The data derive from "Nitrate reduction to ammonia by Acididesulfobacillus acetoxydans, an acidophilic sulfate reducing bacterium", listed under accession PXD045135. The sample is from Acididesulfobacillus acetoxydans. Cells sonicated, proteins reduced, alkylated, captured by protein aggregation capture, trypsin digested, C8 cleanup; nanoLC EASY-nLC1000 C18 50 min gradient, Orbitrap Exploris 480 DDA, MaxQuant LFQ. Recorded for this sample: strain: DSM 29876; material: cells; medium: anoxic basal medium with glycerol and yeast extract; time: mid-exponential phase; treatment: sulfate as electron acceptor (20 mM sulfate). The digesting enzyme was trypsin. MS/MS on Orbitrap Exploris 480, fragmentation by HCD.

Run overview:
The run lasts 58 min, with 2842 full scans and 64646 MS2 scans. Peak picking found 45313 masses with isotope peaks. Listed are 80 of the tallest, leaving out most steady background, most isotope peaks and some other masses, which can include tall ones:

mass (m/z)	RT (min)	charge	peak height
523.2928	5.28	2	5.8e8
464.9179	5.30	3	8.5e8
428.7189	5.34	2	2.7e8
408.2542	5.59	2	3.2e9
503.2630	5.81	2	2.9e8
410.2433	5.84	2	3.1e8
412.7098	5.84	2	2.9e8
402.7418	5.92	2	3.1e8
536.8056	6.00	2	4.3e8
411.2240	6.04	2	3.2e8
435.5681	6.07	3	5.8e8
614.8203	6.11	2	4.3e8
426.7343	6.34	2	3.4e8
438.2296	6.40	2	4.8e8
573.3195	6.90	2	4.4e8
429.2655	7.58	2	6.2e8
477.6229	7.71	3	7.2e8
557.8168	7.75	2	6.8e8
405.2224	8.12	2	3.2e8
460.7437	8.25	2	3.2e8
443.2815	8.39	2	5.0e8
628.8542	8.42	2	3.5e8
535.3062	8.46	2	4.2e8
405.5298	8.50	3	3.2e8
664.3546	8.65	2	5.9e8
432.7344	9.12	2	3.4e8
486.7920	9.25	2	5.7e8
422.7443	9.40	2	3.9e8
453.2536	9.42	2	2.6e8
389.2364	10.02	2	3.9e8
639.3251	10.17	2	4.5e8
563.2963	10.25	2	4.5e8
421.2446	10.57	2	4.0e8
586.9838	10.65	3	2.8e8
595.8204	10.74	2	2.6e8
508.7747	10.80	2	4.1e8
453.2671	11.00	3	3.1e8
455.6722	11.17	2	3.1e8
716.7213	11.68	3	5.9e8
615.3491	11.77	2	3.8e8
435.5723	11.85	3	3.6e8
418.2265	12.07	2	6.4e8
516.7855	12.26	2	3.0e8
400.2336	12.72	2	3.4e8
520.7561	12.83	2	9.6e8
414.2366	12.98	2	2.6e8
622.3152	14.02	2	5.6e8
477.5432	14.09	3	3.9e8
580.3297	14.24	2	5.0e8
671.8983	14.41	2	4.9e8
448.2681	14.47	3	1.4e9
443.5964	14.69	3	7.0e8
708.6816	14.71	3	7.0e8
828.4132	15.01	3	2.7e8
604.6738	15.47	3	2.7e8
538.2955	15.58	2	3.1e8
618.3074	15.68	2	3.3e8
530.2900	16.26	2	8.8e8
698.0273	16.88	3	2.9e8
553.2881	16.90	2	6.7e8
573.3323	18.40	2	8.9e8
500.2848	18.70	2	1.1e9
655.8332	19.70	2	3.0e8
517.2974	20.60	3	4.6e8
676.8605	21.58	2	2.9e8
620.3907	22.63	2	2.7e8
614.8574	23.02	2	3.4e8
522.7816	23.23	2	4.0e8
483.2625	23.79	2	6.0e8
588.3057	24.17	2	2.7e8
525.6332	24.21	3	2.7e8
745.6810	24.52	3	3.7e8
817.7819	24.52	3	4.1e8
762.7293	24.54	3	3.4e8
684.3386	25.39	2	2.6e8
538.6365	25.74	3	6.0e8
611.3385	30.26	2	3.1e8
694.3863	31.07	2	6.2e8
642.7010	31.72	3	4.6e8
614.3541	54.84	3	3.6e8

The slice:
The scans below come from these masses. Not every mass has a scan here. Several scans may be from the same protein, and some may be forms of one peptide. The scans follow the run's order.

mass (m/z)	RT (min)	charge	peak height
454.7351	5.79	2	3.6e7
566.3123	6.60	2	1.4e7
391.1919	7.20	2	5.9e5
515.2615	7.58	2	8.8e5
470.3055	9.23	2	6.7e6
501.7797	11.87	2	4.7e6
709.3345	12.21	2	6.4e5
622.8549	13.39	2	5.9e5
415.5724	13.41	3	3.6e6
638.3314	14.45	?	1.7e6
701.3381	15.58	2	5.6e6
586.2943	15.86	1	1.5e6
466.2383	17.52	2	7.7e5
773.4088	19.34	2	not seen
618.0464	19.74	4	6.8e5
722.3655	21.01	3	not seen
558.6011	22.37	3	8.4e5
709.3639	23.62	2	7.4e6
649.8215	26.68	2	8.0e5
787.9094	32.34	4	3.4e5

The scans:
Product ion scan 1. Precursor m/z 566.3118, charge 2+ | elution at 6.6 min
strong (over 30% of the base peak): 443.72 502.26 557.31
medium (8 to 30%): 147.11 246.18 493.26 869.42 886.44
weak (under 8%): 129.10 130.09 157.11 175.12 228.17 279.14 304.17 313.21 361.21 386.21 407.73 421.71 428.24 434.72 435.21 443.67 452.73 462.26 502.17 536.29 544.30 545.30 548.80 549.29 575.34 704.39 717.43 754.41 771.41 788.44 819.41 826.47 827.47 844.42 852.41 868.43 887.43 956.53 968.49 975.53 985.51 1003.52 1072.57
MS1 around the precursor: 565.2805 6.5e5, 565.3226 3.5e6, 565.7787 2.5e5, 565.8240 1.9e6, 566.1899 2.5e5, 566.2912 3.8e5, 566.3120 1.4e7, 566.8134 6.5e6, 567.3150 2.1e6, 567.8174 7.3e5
Ions assigned: 147.11 [y1 +K]; 246.18 [y2 +V]; 361.21 [y3 +D]; 462.26 [y4 +T]; 575.34 [y5 +L]; 704.39 [y6 +E]; 819.41 [y7 +D]; 313.21 [b2 +RR]; 428.24 [b3 +D]; 279.14 [b4++ +E]; 771.41 [b6 +LT]; 386.21 [b6++]; 886.44 [b7 +D]; 443.72 [b7++]; 985.51 [b8 +V]; 493.26 [b8++]; 129.10 [y1-H2O]; 130.09 [y1-NH3]; 228.17 [y2-H2O]; 868.43 [b7-H2O]; 869.42 [b7-NH3]; 434.72 [b7-H2O++]; 435.21 [b7-NH3++]; 968.49 [b8-NH3]; 557.31 [p-H2O++]
Candidates:
1. RRDELTDVK (very high, 99%)
From: Probable butyrate:acetyl-CoA coenzyme A-transferase (DEACI_2849, A0A8S0WH28)

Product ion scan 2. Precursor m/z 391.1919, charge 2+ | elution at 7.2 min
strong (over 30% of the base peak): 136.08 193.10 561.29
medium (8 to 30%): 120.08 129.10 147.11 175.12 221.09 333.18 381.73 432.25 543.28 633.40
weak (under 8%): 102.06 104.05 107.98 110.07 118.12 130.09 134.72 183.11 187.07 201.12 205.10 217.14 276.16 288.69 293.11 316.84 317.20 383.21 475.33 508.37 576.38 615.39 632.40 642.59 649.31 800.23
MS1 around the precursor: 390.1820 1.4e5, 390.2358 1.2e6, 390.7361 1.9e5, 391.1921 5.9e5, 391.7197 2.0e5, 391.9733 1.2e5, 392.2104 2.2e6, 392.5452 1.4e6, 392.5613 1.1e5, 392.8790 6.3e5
Ions assigned: 147.11 [y1 +K]; 276.16 [y2 +E]; 333.18 [y3 +G]; 432.25 [y4 +V]; 561.29 [y5 +E]; 221.09 [b2 +GY]; 129.10 [y1-H2O]; 130.09 [y1-NH3]; 543.28 [y5-H2O]; 193.10 [a2]; 187.07 [int(GE)]; 293.11 [int(YE)]; 102.06 [immonium E]; 136.08 [immonium Y]
Candidates:
1. GYEVGEK (very high, 99%)
From: Regulatory protein DeoR (DEACI_0890, A0A8S0W215)

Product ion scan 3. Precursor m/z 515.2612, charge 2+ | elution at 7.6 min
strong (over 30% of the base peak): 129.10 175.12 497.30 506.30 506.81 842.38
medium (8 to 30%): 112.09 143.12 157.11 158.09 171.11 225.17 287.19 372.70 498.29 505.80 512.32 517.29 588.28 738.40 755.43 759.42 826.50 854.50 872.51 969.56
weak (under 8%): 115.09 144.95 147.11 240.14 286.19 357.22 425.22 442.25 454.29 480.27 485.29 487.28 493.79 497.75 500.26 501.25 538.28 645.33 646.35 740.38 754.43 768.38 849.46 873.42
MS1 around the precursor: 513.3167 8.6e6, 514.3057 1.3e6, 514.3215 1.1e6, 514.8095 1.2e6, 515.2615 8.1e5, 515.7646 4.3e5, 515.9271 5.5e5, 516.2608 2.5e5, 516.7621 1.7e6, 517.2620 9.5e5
Ions assigned: 175.12 [y1 +R]; 425.22 [y3 +YS]; 588.28 [y4 +Y]; 372.70 [y5++ +R]; 171.11 [b2 +AV]; 768.38 [b6]; 157.11 [y1-H2O]; 158.09 [y1-NH3]; 842.38 [y6-NH3]; 143.12 [a2]; 740.38 [a6]; 112.09 [immonium R-NH3]
Candidates:
1. AVDRYYSR (very high, 99%)
From: Type II secretion system protein E (DEACI_1506, A0A8S0VX44)

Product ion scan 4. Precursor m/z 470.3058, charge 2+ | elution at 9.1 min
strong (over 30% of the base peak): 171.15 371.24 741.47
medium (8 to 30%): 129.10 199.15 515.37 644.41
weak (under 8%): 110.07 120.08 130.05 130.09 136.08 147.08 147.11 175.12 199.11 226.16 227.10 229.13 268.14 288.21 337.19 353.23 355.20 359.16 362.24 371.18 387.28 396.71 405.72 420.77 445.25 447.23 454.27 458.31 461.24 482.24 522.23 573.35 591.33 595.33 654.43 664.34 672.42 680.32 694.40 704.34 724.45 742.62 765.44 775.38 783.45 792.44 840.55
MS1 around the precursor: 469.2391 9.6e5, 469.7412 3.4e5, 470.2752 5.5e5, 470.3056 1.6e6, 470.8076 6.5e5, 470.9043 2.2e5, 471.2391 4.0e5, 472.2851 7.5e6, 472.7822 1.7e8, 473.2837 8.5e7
Ions assigned: 175.12 [y1 +R]; 288.21 [y2 +L]; 387.28 [y3 +V]; 515.37 [y4 +K]; 644.41 [y5 +E]; 741.47 [y6 +P]; 371.24 [y6++]; 420.77 [y7++ +V]; 199.15 [b2 +VV]; 724.45 [y6-NH3]; 171.15 [a2]; 199.11 [int(PE-CO)]; 227.10 [int(PE)]; 355.20 [int(PEK)]; 454.27 [int(VPEK)]
Candidates:
1. VVPEKVLR (very high, 99%)
From: Type II secretion system protein E (DEACI_1506, A0A8S0VX44)

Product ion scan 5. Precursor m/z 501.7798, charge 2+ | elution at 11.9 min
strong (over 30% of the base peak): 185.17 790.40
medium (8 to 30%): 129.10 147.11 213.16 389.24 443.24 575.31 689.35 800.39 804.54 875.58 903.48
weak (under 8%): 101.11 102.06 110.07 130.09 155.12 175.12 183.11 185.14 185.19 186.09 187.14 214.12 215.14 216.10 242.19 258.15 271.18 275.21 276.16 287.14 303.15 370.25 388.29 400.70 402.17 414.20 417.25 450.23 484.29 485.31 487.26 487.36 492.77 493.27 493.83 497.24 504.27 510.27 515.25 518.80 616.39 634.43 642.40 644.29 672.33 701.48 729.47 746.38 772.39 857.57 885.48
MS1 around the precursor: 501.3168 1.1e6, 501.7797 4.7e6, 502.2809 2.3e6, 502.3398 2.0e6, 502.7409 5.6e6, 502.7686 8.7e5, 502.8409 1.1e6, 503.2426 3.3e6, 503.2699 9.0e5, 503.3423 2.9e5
Ions assigned: 147.11 [y1 +K]; 276.16 [y2 +E]; 389.24 [y3 +L]; 504.27 [y4 +D]; 575.31 [y5 +A]; 689.35 [y6 +N]; 790.40 [y7 +T]; 903.48 [y8 +L]; 213.16 [b2 +VL]; 129.10 [y1-H2O]; 130.09 [y1-NH3]; 258.15 [y2-H2O]; 672.33 [y6-NH3]; 772.39 [y7-H2O]; 885.48 [y8-H2O]; 443.24 [y8-H2O++]; 185.17 [a2]; 492.77 [p-H2O++]; 493.27 [p-NH3++]; 186.09 [int(NA)]; 187.14 [int(LT-CO)]; 215.14 [int(LT)]; 216.10 [int(TN)]; 287.14 [int(TNA)]; 402.17 [int(TNAD)]; 414.20 [int(NADL)]; 101.11 [immonium K]; 102.06 [immonium E]
Candidates:
1. VLTNADLEK (very high, 99%)
From: Beta-ketoacyl-[acyl-carrier-protein] synthase III (fabH, A0A8S0X6P8)
Likely also present: KAGIFVLKK [z=2] - 275.21 [y2]; 370.25 [b4]; 388.29 [y3]; 487.36 [y4]; 616.39 [b6]; 634.43 [y5]; 729.47 [b7]; 804.54 [y7]; 857.57 [b8]; 875.58 [y8]

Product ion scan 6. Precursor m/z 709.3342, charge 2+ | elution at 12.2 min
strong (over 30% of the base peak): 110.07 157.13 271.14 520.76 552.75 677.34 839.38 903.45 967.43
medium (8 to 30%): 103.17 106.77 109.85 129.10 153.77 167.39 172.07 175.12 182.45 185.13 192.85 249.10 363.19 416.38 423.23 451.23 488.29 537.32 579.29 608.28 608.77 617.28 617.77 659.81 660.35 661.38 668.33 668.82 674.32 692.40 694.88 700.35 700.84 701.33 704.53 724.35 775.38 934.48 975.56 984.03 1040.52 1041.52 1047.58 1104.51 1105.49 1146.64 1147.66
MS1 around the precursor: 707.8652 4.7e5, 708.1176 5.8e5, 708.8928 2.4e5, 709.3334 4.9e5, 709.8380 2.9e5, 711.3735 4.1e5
Ions assigned: 175.12 [y1 +R]; 363.19 [y3 +MG]; 724.35 [y6 +TLM[Oxidation]]; 839.38 [y7 +D]; 967.43 [y8 +Q]; 1104.51 [y9 +H]; 552.75 [y9++]; 617.28 [y10++ +E]; 185.13 [b2 +AL]; 451.23 [b4 +EH]; 579.29 [b5 +Q]; 660.35 [y6-CH4SO]; 775.38 [y7-CH4SO]; 903.45 [y8-CH4SO]; 520.76 [y9-CH4SO++]; 608.28 [y10-H2O++]; 608.77 [y10-NH3++]; 157.13 [a2]; 423.23 [a4]; 677.34 [p-CH4SO++]; 110.07 [immonium H]
Candidates:
1. ALEHQDTLM[Oxidation]MGR (high, 90%)
2. ALEHQDTLMM[Oxidation]GR (very low, 10%)
From: Adenylosuccinate lyase (DEACI_1631, A0A8S0W2T4)

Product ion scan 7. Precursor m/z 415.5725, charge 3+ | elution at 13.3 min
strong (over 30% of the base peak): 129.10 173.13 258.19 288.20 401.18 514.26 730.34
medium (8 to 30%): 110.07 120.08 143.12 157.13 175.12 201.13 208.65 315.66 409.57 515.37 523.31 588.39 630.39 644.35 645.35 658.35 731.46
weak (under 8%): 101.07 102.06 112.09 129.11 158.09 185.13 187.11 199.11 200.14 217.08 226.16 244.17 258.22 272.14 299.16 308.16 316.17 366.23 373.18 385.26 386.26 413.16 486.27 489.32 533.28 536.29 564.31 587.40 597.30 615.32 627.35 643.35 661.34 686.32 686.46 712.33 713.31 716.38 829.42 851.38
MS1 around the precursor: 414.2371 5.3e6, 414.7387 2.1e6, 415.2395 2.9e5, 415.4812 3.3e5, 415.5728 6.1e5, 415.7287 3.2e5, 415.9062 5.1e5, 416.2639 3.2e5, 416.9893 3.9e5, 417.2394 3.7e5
Ions assigned: 175.12 [y1 +R]; 288.20 [y2 +L]; 208.65 [y3++ +K]; 515.37 [y4 +V]; 258.19 [y4++]; 630.39 [y5 +D]; 366.23 [y6++ +T]; 272.14 [b2 +RD]; 401.18 [b3 +E]; 514.26 [b4 +L]; 615.32 [b5 +T]; 308.16 [b5++]; 730.34 [b6 +D]; 829.42 [b7 +V]; 158.09 [y1-NH3]; 200.14 [y3-NH3++]; 536.29 [y9-NH3++]; 597.30 [b5-H2O]; 299.16 [b5-H2O++]; 712.33 [b6-H2O]; 713.31 [b6-NH3]; 129.11 [a1]; 373.18 [a3]; 486.27 [a4]; 409.57 [p-H2O+++]; 217.08 [int(TD)]; 102.06 [immonium E]; 112.09 [immonium R-NH3]
Candidates:
1. RDELTDVKLR (very high, 99%)
From: Probable butyrate:acetyl-CoA coenzyme A-transferase (DEACI_2849, A0A8S0WH28)

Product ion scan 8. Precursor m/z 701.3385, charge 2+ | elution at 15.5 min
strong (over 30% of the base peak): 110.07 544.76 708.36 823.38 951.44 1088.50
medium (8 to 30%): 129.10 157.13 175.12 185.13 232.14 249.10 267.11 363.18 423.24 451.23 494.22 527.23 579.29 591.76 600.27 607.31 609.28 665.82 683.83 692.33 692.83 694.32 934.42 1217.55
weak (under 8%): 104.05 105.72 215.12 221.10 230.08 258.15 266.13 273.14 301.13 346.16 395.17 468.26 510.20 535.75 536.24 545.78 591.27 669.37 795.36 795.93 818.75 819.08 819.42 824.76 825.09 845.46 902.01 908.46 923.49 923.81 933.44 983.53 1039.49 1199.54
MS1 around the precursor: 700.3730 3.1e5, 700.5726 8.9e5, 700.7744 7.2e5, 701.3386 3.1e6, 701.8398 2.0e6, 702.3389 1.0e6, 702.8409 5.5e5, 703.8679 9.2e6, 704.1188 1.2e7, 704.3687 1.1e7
Compared with scan 6, the neutral mass is about 15.99 Da lighter. Recurring here: scan 6's b2, b4, b5, y1 and y3. Shifted by that mass, divided by the ion's charge: scan 6's y6 to 708.36, y7 to 823.38, y8 to 951.44, y9 to 1088.50, y9++ to 544.76.
Ions assigned: 175.12 [y1 +R]; 232.14 [y2 +G]; 363.18 [y3 +M]; 494.22 [y4 +M]; 607.31 [y5 +L]; 708.36 [y6 +T]; 823.38 [y7 +D]; 951.44 [y8 +Q]; 1088.50 [y9 +H]; 544.76 [y9++]; 1217.55 [y10 +E]; 609.28 [y10++]; 665.82 [y11++ +L]; 185.13 [b2 +AL]; 451.23 [b4 +EH]; 579.29 [b5 +Q]; 694.32 [b6 +D]; 795.36 [b7 +T]; 908.46 [b8 +L]; 1039.49 [b9 +M]; 215.12 [y2-NH3]; 346.16 [y3-NH3]; 933.44 [y8-H2O]; 934.42 [y8-NH3]; 535.75 [y9-H2O++]; 536.24 [y9-NH3++]; 1199.54 [y10-H2O]; 600.27 [y10-H2O++]; 157.13 [a2]; 423.24 [a4]; 692.33 [p-H2O++]; 692.83 [p-NH3++]; 249.10 [int(EH-H2O)]; 266.13 [int(HQ)]; 267.11 [int(EH)]; 395.17 [int(EHQ)]; 510.20 [int(EHQD)]; 104.05 [immonium M]; 110.07 [immonium H]
Candidates:
1. ALEHQDTLMMGR (very high, 99%)
From: Adenylosuccinate lyase (DEACI_1631, A0A8S0W2T4)

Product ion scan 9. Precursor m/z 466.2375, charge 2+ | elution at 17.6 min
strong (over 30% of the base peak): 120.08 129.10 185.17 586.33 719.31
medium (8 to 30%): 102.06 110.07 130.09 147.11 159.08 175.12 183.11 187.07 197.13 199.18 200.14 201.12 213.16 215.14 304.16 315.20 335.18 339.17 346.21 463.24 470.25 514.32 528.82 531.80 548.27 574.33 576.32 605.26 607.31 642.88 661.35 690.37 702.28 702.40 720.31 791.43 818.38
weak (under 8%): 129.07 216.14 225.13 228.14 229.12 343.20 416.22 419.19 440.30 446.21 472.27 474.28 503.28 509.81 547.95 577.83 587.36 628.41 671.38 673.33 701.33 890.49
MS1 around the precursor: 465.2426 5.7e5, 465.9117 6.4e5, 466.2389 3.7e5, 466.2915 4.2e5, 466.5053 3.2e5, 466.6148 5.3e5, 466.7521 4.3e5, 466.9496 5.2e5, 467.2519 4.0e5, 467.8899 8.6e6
Ions assigned: 175.12 [y1 +R]; 419.19 [y3 +ED]; 719.31 [y5 +NW]; 818.38 [y6 +V]; 213.16 [b2 +LV]; 702.28 [y5-NH3]; 185.17 [a2]; 102.06 [immonium E]
Candidates:
1. LVNWEDR (very high, 99%)
From: Beta-ketoacyl-[acyl-carrier-protein] synthase III (fabH, A0A8S0X6P8)

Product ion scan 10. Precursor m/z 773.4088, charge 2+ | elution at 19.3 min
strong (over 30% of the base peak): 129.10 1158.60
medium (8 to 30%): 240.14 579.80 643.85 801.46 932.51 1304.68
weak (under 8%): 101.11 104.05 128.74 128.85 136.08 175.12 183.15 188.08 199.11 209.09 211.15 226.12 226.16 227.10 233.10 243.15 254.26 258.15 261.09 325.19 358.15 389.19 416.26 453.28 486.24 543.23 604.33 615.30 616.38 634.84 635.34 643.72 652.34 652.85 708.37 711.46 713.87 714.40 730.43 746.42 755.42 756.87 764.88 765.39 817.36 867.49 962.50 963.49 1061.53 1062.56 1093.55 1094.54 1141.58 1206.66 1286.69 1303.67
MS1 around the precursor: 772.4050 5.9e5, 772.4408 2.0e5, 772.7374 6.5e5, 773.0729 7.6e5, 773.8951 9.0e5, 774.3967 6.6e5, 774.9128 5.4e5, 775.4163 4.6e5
Ions assigned: 175.12 [y1 +R]; 746.42 [y7]; 962.50 [y9 +SE]; 1303.67 [y12 +PIM]; 652.34 [y12++]; 243.15 [b2 +KN]; 453.28 [b4 +PI]; 226.12 [b2-NH3]; 101.11 [a1]; 104.05 [immonium M]; 1304.68 [y12 iso1]
Candidates:
1. KNPIMSENISGLSR (high, 90%)
From: Adenylosuccinate lyase (DEACI_1631, A0A8S0W2T4)
Likely also present: MEKPEMANSLGAIR [z=2] - 261.09 [b2]; 389.19 [b3]; 416.26 [y4]; 486.24 [b4]; 616.38 [y6]; 730.43 [y7]; 801.46 [y8]; 817.36 [b7]; 932.51 [y9]; 1158.60 [y11]; 1286.69 [y12]

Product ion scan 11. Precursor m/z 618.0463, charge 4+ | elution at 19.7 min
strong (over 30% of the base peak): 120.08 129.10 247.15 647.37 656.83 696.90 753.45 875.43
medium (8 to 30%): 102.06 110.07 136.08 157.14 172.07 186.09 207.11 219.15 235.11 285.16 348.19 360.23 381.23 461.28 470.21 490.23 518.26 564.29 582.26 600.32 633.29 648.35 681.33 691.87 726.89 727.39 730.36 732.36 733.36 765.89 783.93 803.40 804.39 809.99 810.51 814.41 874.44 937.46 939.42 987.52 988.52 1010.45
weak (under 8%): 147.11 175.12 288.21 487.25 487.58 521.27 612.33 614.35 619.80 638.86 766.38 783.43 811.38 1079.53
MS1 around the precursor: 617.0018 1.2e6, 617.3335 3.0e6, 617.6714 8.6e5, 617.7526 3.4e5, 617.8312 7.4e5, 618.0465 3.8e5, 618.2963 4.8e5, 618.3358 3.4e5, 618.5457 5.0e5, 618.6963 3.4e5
Ions assigned: 147.11 [y1 +K]; 381.23 [y3 +PH]; 814.41 [y8]; 564.29 [y11++ +GQK]; 656.83 [y13++ +GQ]; 730.36 [y14++ +F]; 487.25 [y14+++]; 765.89 [y15++ +A]; 582.26 [b5]; 681.33 [b6 +V]; 939.42 [b8 +EE]; 470.21 [b8++]; 1010.45 [b9 +A]; 129.10 [y1-H2O]; 619.80 [y12-NH3++]; 102.06 [immonium E]; 110.07 [immonium H]; 120.08 [immonium F]; 487.58 [y14+++ iso1]
Candidates:
1. TDVHEVEEAFGQGQKGSSAMPHK (high, 90%)
From: Adenylosuccinate lyase (DEACI_1631, A0A8S0W2T4)

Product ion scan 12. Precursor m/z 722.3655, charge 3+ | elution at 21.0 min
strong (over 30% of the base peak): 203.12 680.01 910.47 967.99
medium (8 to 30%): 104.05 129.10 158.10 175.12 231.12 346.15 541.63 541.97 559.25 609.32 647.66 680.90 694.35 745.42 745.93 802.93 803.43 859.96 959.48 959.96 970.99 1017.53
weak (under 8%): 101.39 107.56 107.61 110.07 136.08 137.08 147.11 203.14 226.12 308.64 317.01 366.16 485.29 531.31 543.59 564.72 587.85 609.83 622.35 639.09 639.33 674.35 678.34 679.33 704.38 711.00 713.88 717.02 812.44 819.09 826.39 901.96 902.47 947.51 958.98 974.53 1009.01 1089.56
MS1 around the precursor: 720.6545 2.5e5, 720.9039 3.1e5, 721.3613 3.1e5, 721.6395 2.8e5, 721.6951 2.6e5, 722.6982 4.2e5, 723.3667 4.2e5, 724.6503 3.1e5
Ions assigned: 175.12 [y1 +R]; 531.31 [y9++]; 587.85 [y10++ +I]; 680.90 [y11++ +W]; 745.42 [y12++ +E]; 802.93 [y13++ +D]; 859.96 [y14++ +N]; 910.47 [y15++ +T]; 967.99 [y16++ +D]; 1017.53 [y17++ +V]; 231.12 [b2 +MV]; 346.15 [b3 +D]; 901.96 [y15-NH3++]; 958.98 [y16-H2O++]; 959.48 [y16-NH3++]; 1009.01 [y17-NH3++]; 203.12 [a2]; 104.05 [immonium M]; 803.43 [y13++ iso1]; 902.47 [y15-NH3++ iso1]
Candidates:
1. MVDTNDEWITTRTGIKER (very high, 99%)
From: Beta-ketoacyl-[acyl-carrier-protein] synthase III (fabH, A0A8S0X6P8)

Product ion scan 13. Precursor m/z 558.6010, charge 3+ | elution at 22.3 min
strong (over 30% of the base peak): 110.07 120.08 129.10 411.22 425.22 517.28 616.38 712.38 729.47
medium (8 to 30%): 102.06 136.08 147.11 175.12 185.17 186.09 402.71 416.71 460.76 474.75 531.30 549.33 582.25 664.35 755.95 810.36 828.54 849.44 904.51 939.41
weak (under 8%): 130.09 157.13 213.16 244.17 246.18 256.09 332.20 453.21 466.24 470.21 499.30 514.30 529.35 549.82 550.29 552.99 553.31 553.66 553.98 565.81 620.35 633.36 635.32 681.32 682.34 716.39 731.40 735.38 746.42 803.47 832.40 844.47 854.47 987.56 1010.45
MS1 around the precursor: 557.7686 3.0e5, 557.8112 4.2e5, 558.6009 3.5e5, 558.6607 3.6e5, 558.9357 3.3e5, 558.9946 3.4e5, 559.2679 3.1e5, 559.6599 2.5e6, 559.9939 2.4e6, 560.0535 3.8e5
Relative to scan 11, this peptide measures about 795.37 Da lighter. Shared peaks include scan 11's b5, b6, b8, b8++, b9 and y1.
Ions assigned: 147.11 [y1 +K]; 332.20 [y3 +GQ]; 517.28 [y5 +GQ]; 664.35 [y6 +F]; 735.38 [y7 +A]; 453.21 [b4]; 582.25 [b5 +E]; 681.32 [b6 +V]; 810.36 [b7 +E]; 939.41 [b8 +E]; 470.21 [b8++]; 1010.45 [b9 +A]; 129.10 [y1-H2O]; 130.09 [y1-NH3]; 102.06 [immonium E]; 110.07 [immonium H]; 120.08 [immonium F]
Candidates:
1. TDVHEVEEAFGQGQK (very high, 99%)
From: Adenylosuccinate lyase (DEACI_1631, A0A8S0W2T4)

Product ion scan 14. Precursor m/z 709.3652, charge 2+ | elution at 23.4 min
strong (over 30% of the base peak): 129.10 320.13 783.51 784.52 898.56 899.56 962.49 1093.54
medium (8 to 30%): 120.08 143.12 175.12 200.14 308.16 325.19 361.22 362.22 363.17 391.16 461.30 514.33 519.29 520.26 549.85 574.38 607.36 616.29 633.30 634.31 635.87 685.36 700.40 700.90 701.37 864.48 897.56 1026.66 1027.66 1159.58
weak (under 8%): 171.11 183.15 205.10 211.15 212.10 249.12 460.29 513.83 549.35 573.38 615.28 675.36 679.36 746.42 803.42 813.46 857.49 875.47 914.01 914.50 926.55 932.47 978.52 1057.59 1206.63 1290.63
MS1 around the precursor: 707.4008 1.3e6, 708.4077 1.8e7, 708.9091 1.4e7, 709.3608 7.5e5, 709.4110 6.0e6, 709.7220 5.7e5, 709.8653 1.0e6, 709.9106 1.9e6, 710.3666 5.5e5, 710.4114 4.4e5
Relative to scan 10, this peptide measures about 128.09 Da lighter. The peaks in common include scan 10's y1, y7 and y9. Shifted by that mass: scan 10's b4 to 325.19 (b3 here).
Ions assigned: 175.12 [y1 +R]; 519.29 [y5]; 746.42 [y7 +NI]; 875.47 [y8 +E]; 962.49 [y9 +S]; 1093.54 [y10 +M]; 1206.63 [y11 +I]; 212.10 [b2 +NP]; 325.19 [b3 +I]; 308.16 [b3-NH3]
Candidates:
1. NPIMSENISGLSR (very high, 99%)
From: Adenylosuccinate lyase (DEACI_1631, A0A8S0W2T4)
Likely also present: KMNLEQWTVGGR [z=2] - 675.36 [y6]; 803.42 [y7]; 932.47 [y8]; 1159.58 [y10]; 1290.63 [y11]

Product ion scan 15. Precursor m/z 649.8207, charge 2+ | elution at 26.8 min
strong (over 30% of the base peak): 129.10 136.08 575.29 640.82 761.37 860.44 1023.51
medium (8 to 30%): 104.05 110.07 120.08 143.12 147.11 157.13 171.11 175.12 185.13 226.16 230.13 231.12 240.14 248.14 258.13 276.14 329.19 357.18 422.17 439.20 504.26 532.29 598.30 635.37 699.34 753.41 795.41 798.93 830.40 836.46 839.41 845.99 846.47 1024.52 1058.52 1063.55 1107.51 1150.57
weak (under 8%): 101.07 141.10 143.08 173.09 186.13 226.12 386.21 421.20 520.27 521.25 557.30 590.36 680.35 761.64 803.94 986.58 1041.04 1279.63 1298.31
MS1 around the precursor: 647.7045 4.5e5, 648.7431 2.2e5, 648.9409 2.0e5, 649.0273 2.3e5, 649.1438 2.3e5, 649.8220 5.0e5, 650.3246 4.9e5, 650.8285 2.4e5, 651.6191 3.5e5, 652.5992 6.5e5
Ions assigned: 175.12 [y1 +R]; 504.26 [y6]; 575.29 [y7 +A]; 761.37 [y8 +W]; 860.44 [y9 +V]; 1023.51 [y10 +Y]; 276.14 [b2 +QF]; 439.20 [b3 +Y]; 258.13 [b2-H2O]; 422.17 [b3-NH3]; 101.07 [a1]; 248.14 [a2]; 640.82 [p-H2O++]; 120.08 [immonium F]; 136.08 [immonium Y]
Candidates:
1. QFYVWASGGGAR (very high, 99%)
From: Hydantoinase/oxoprolinase (DEACI_2604, A0A8S0VXI1)

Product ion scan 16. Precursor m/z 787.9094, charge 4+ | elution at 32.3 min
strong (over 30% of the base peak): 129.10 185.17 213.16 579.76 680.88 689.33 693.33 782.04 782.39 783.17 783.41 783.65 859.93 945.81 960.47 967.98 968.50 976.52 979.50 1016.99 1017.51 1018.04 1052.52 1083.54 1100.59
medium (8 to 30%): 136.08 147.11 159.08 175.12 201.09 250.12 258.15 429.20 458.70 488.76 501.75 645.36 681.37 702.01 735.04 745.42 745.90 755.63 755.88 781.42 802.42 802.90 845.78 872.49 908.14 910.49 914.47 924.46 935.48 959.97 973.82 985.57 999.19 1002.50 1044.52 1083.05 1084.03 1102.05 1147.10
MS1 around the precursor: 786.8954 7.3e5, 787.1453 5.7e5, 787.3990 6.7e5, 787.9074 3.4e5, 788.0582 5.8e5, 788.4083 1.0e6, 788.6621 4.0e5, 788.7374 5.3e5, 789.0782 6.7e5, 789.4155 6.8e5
Compared with scan 12, this peptide measures about 983.53 Da heavier. Shared peaks include scan 12's y1, y12++, y15++, y16++ and y17++.
Ions assigned: 175.12 [y1 +R]; 680.88 [y11++]; 745.42 [y12++ +E]; 859.93 [y14++ +ND]; 910.49 [y15++ +T]; 967.98 [y16++ +D]; 1017.51 [y17++ +V]; 1083.05 [y18++ +M]; 1147.10 [y19++ +K]; 845.78 [y21+++ +LE]; 945.81 [y24+++ +NAD]; 979.50 [y25+++ +T]; 213.16 [b2 +VL]; 1044.52 [b18++]; 185.17 [a2]; 783.41 [p-H2O++++]; 783.65 [p-NH3++++]; 429.20 [int(ADLE)]; 1083.54 [y18++ iso1]
Candidates:
1. VLTNADLEKMVDTNDEWITTRTGIKER (high, 90%)
From: Beta-ketoacyl-[acyl-carrier-protein] synthase III (fabH, A0A8S0X6P8)

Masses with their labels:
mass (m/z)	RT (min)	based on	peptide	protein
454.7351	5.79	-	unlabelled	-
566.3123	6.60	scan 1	RRDELTDVK	Probable butyrate:acetyl-CoA coenzyme A-transferase (A0A8S0WH28)
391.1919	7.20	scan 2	GYEVGEK	Regulatory protein DeoR (A0A8S0W215)
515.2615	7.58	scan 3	AVDRYYSR	Type II secretion system protein E (A0A8S0VX44)
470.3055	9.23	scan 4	VVPEKVLR	Type II secretion system protein E (A0A8S0VX44)
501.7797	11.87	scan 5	VLTNADLEK	fabH
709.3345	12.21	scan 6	ALEHQDTLM[Oxidation]MGR (site uncertain)	Adenylosuccinate lyase (A0A8S0W2T4)
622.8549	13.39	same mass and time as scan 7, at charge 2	RDELTDVKLR	Probable butyrate:acetyl-CoA coenzyme A-transferase (A0A8S0WH28)
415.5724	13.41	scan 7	RDELTDVKLR	Probable butyrate:acetyl-CoA coenzyme A-transferase (A0A8S0WH28)
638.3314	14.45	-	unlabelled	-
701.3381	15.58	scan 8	ALEHQDTLMMGR	Adenylosuccinate lyase (A0A8S0W2T4)
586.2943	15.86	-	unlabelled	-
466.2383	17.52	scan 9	LVNWEDR	fabH
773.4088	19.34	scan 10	KNPIMSENISGLSR	Adenylosuccinate lyase (A0A8S0W2T4)
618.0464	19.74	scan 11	TDVHEVEEAFGQGQKGSSAMPHK	Adenylosuccinate lyase (A0A8S0W2T4)
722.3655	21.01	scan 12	MVDTNDEWITTRTGIKER	fabH
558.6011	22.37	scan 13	TDVHEVEEAFGQGQK	Adenylosuccinate lyase (A0A8S0W2T4)
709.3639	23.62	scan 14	NPIMSENISGLSR	Adenylosuccinate lyase (A0A8S0W2T4)
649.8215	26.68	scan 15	QFYVWASGGGAR	Hydantoinase/oxoprolinase (A0A8S0VXI1)
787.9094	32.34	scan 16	VLTNADLEKMVDTNDEWITTRTGIKER	fabH

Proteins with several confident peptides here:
- Scans 1 and 7: 2 peptides of Probable butyrate:acetyl-CoA coenzyme A-transferase (DEACI_2849, A0A8S0WH28). These scans cover residues 45-55 of its 444 residues.
- Scans 3 and 4: 2 peptides of Type II secretion system protein E (DEACI_1506, A0A8S0VX44). These scans cover residues 73-80 and 139-146 of its 690 residues.
- Scans 5, 9, 12 and 16: 4 peptides of Beta-ketoacyl-[acyl-carrier-protein] synthase III (fabH, A0A8S0X6P8). These scans cover residues 17-43 and 146-152 of its 333 residues.
- Scans 6, 8, 10, 11, 13 and 14: 5 peptides of Adenylosuccinate lyase (DEACI_1631, A0A8S0W2T4). These scans cover residues 128-139 and 246-282 of its 432 residues.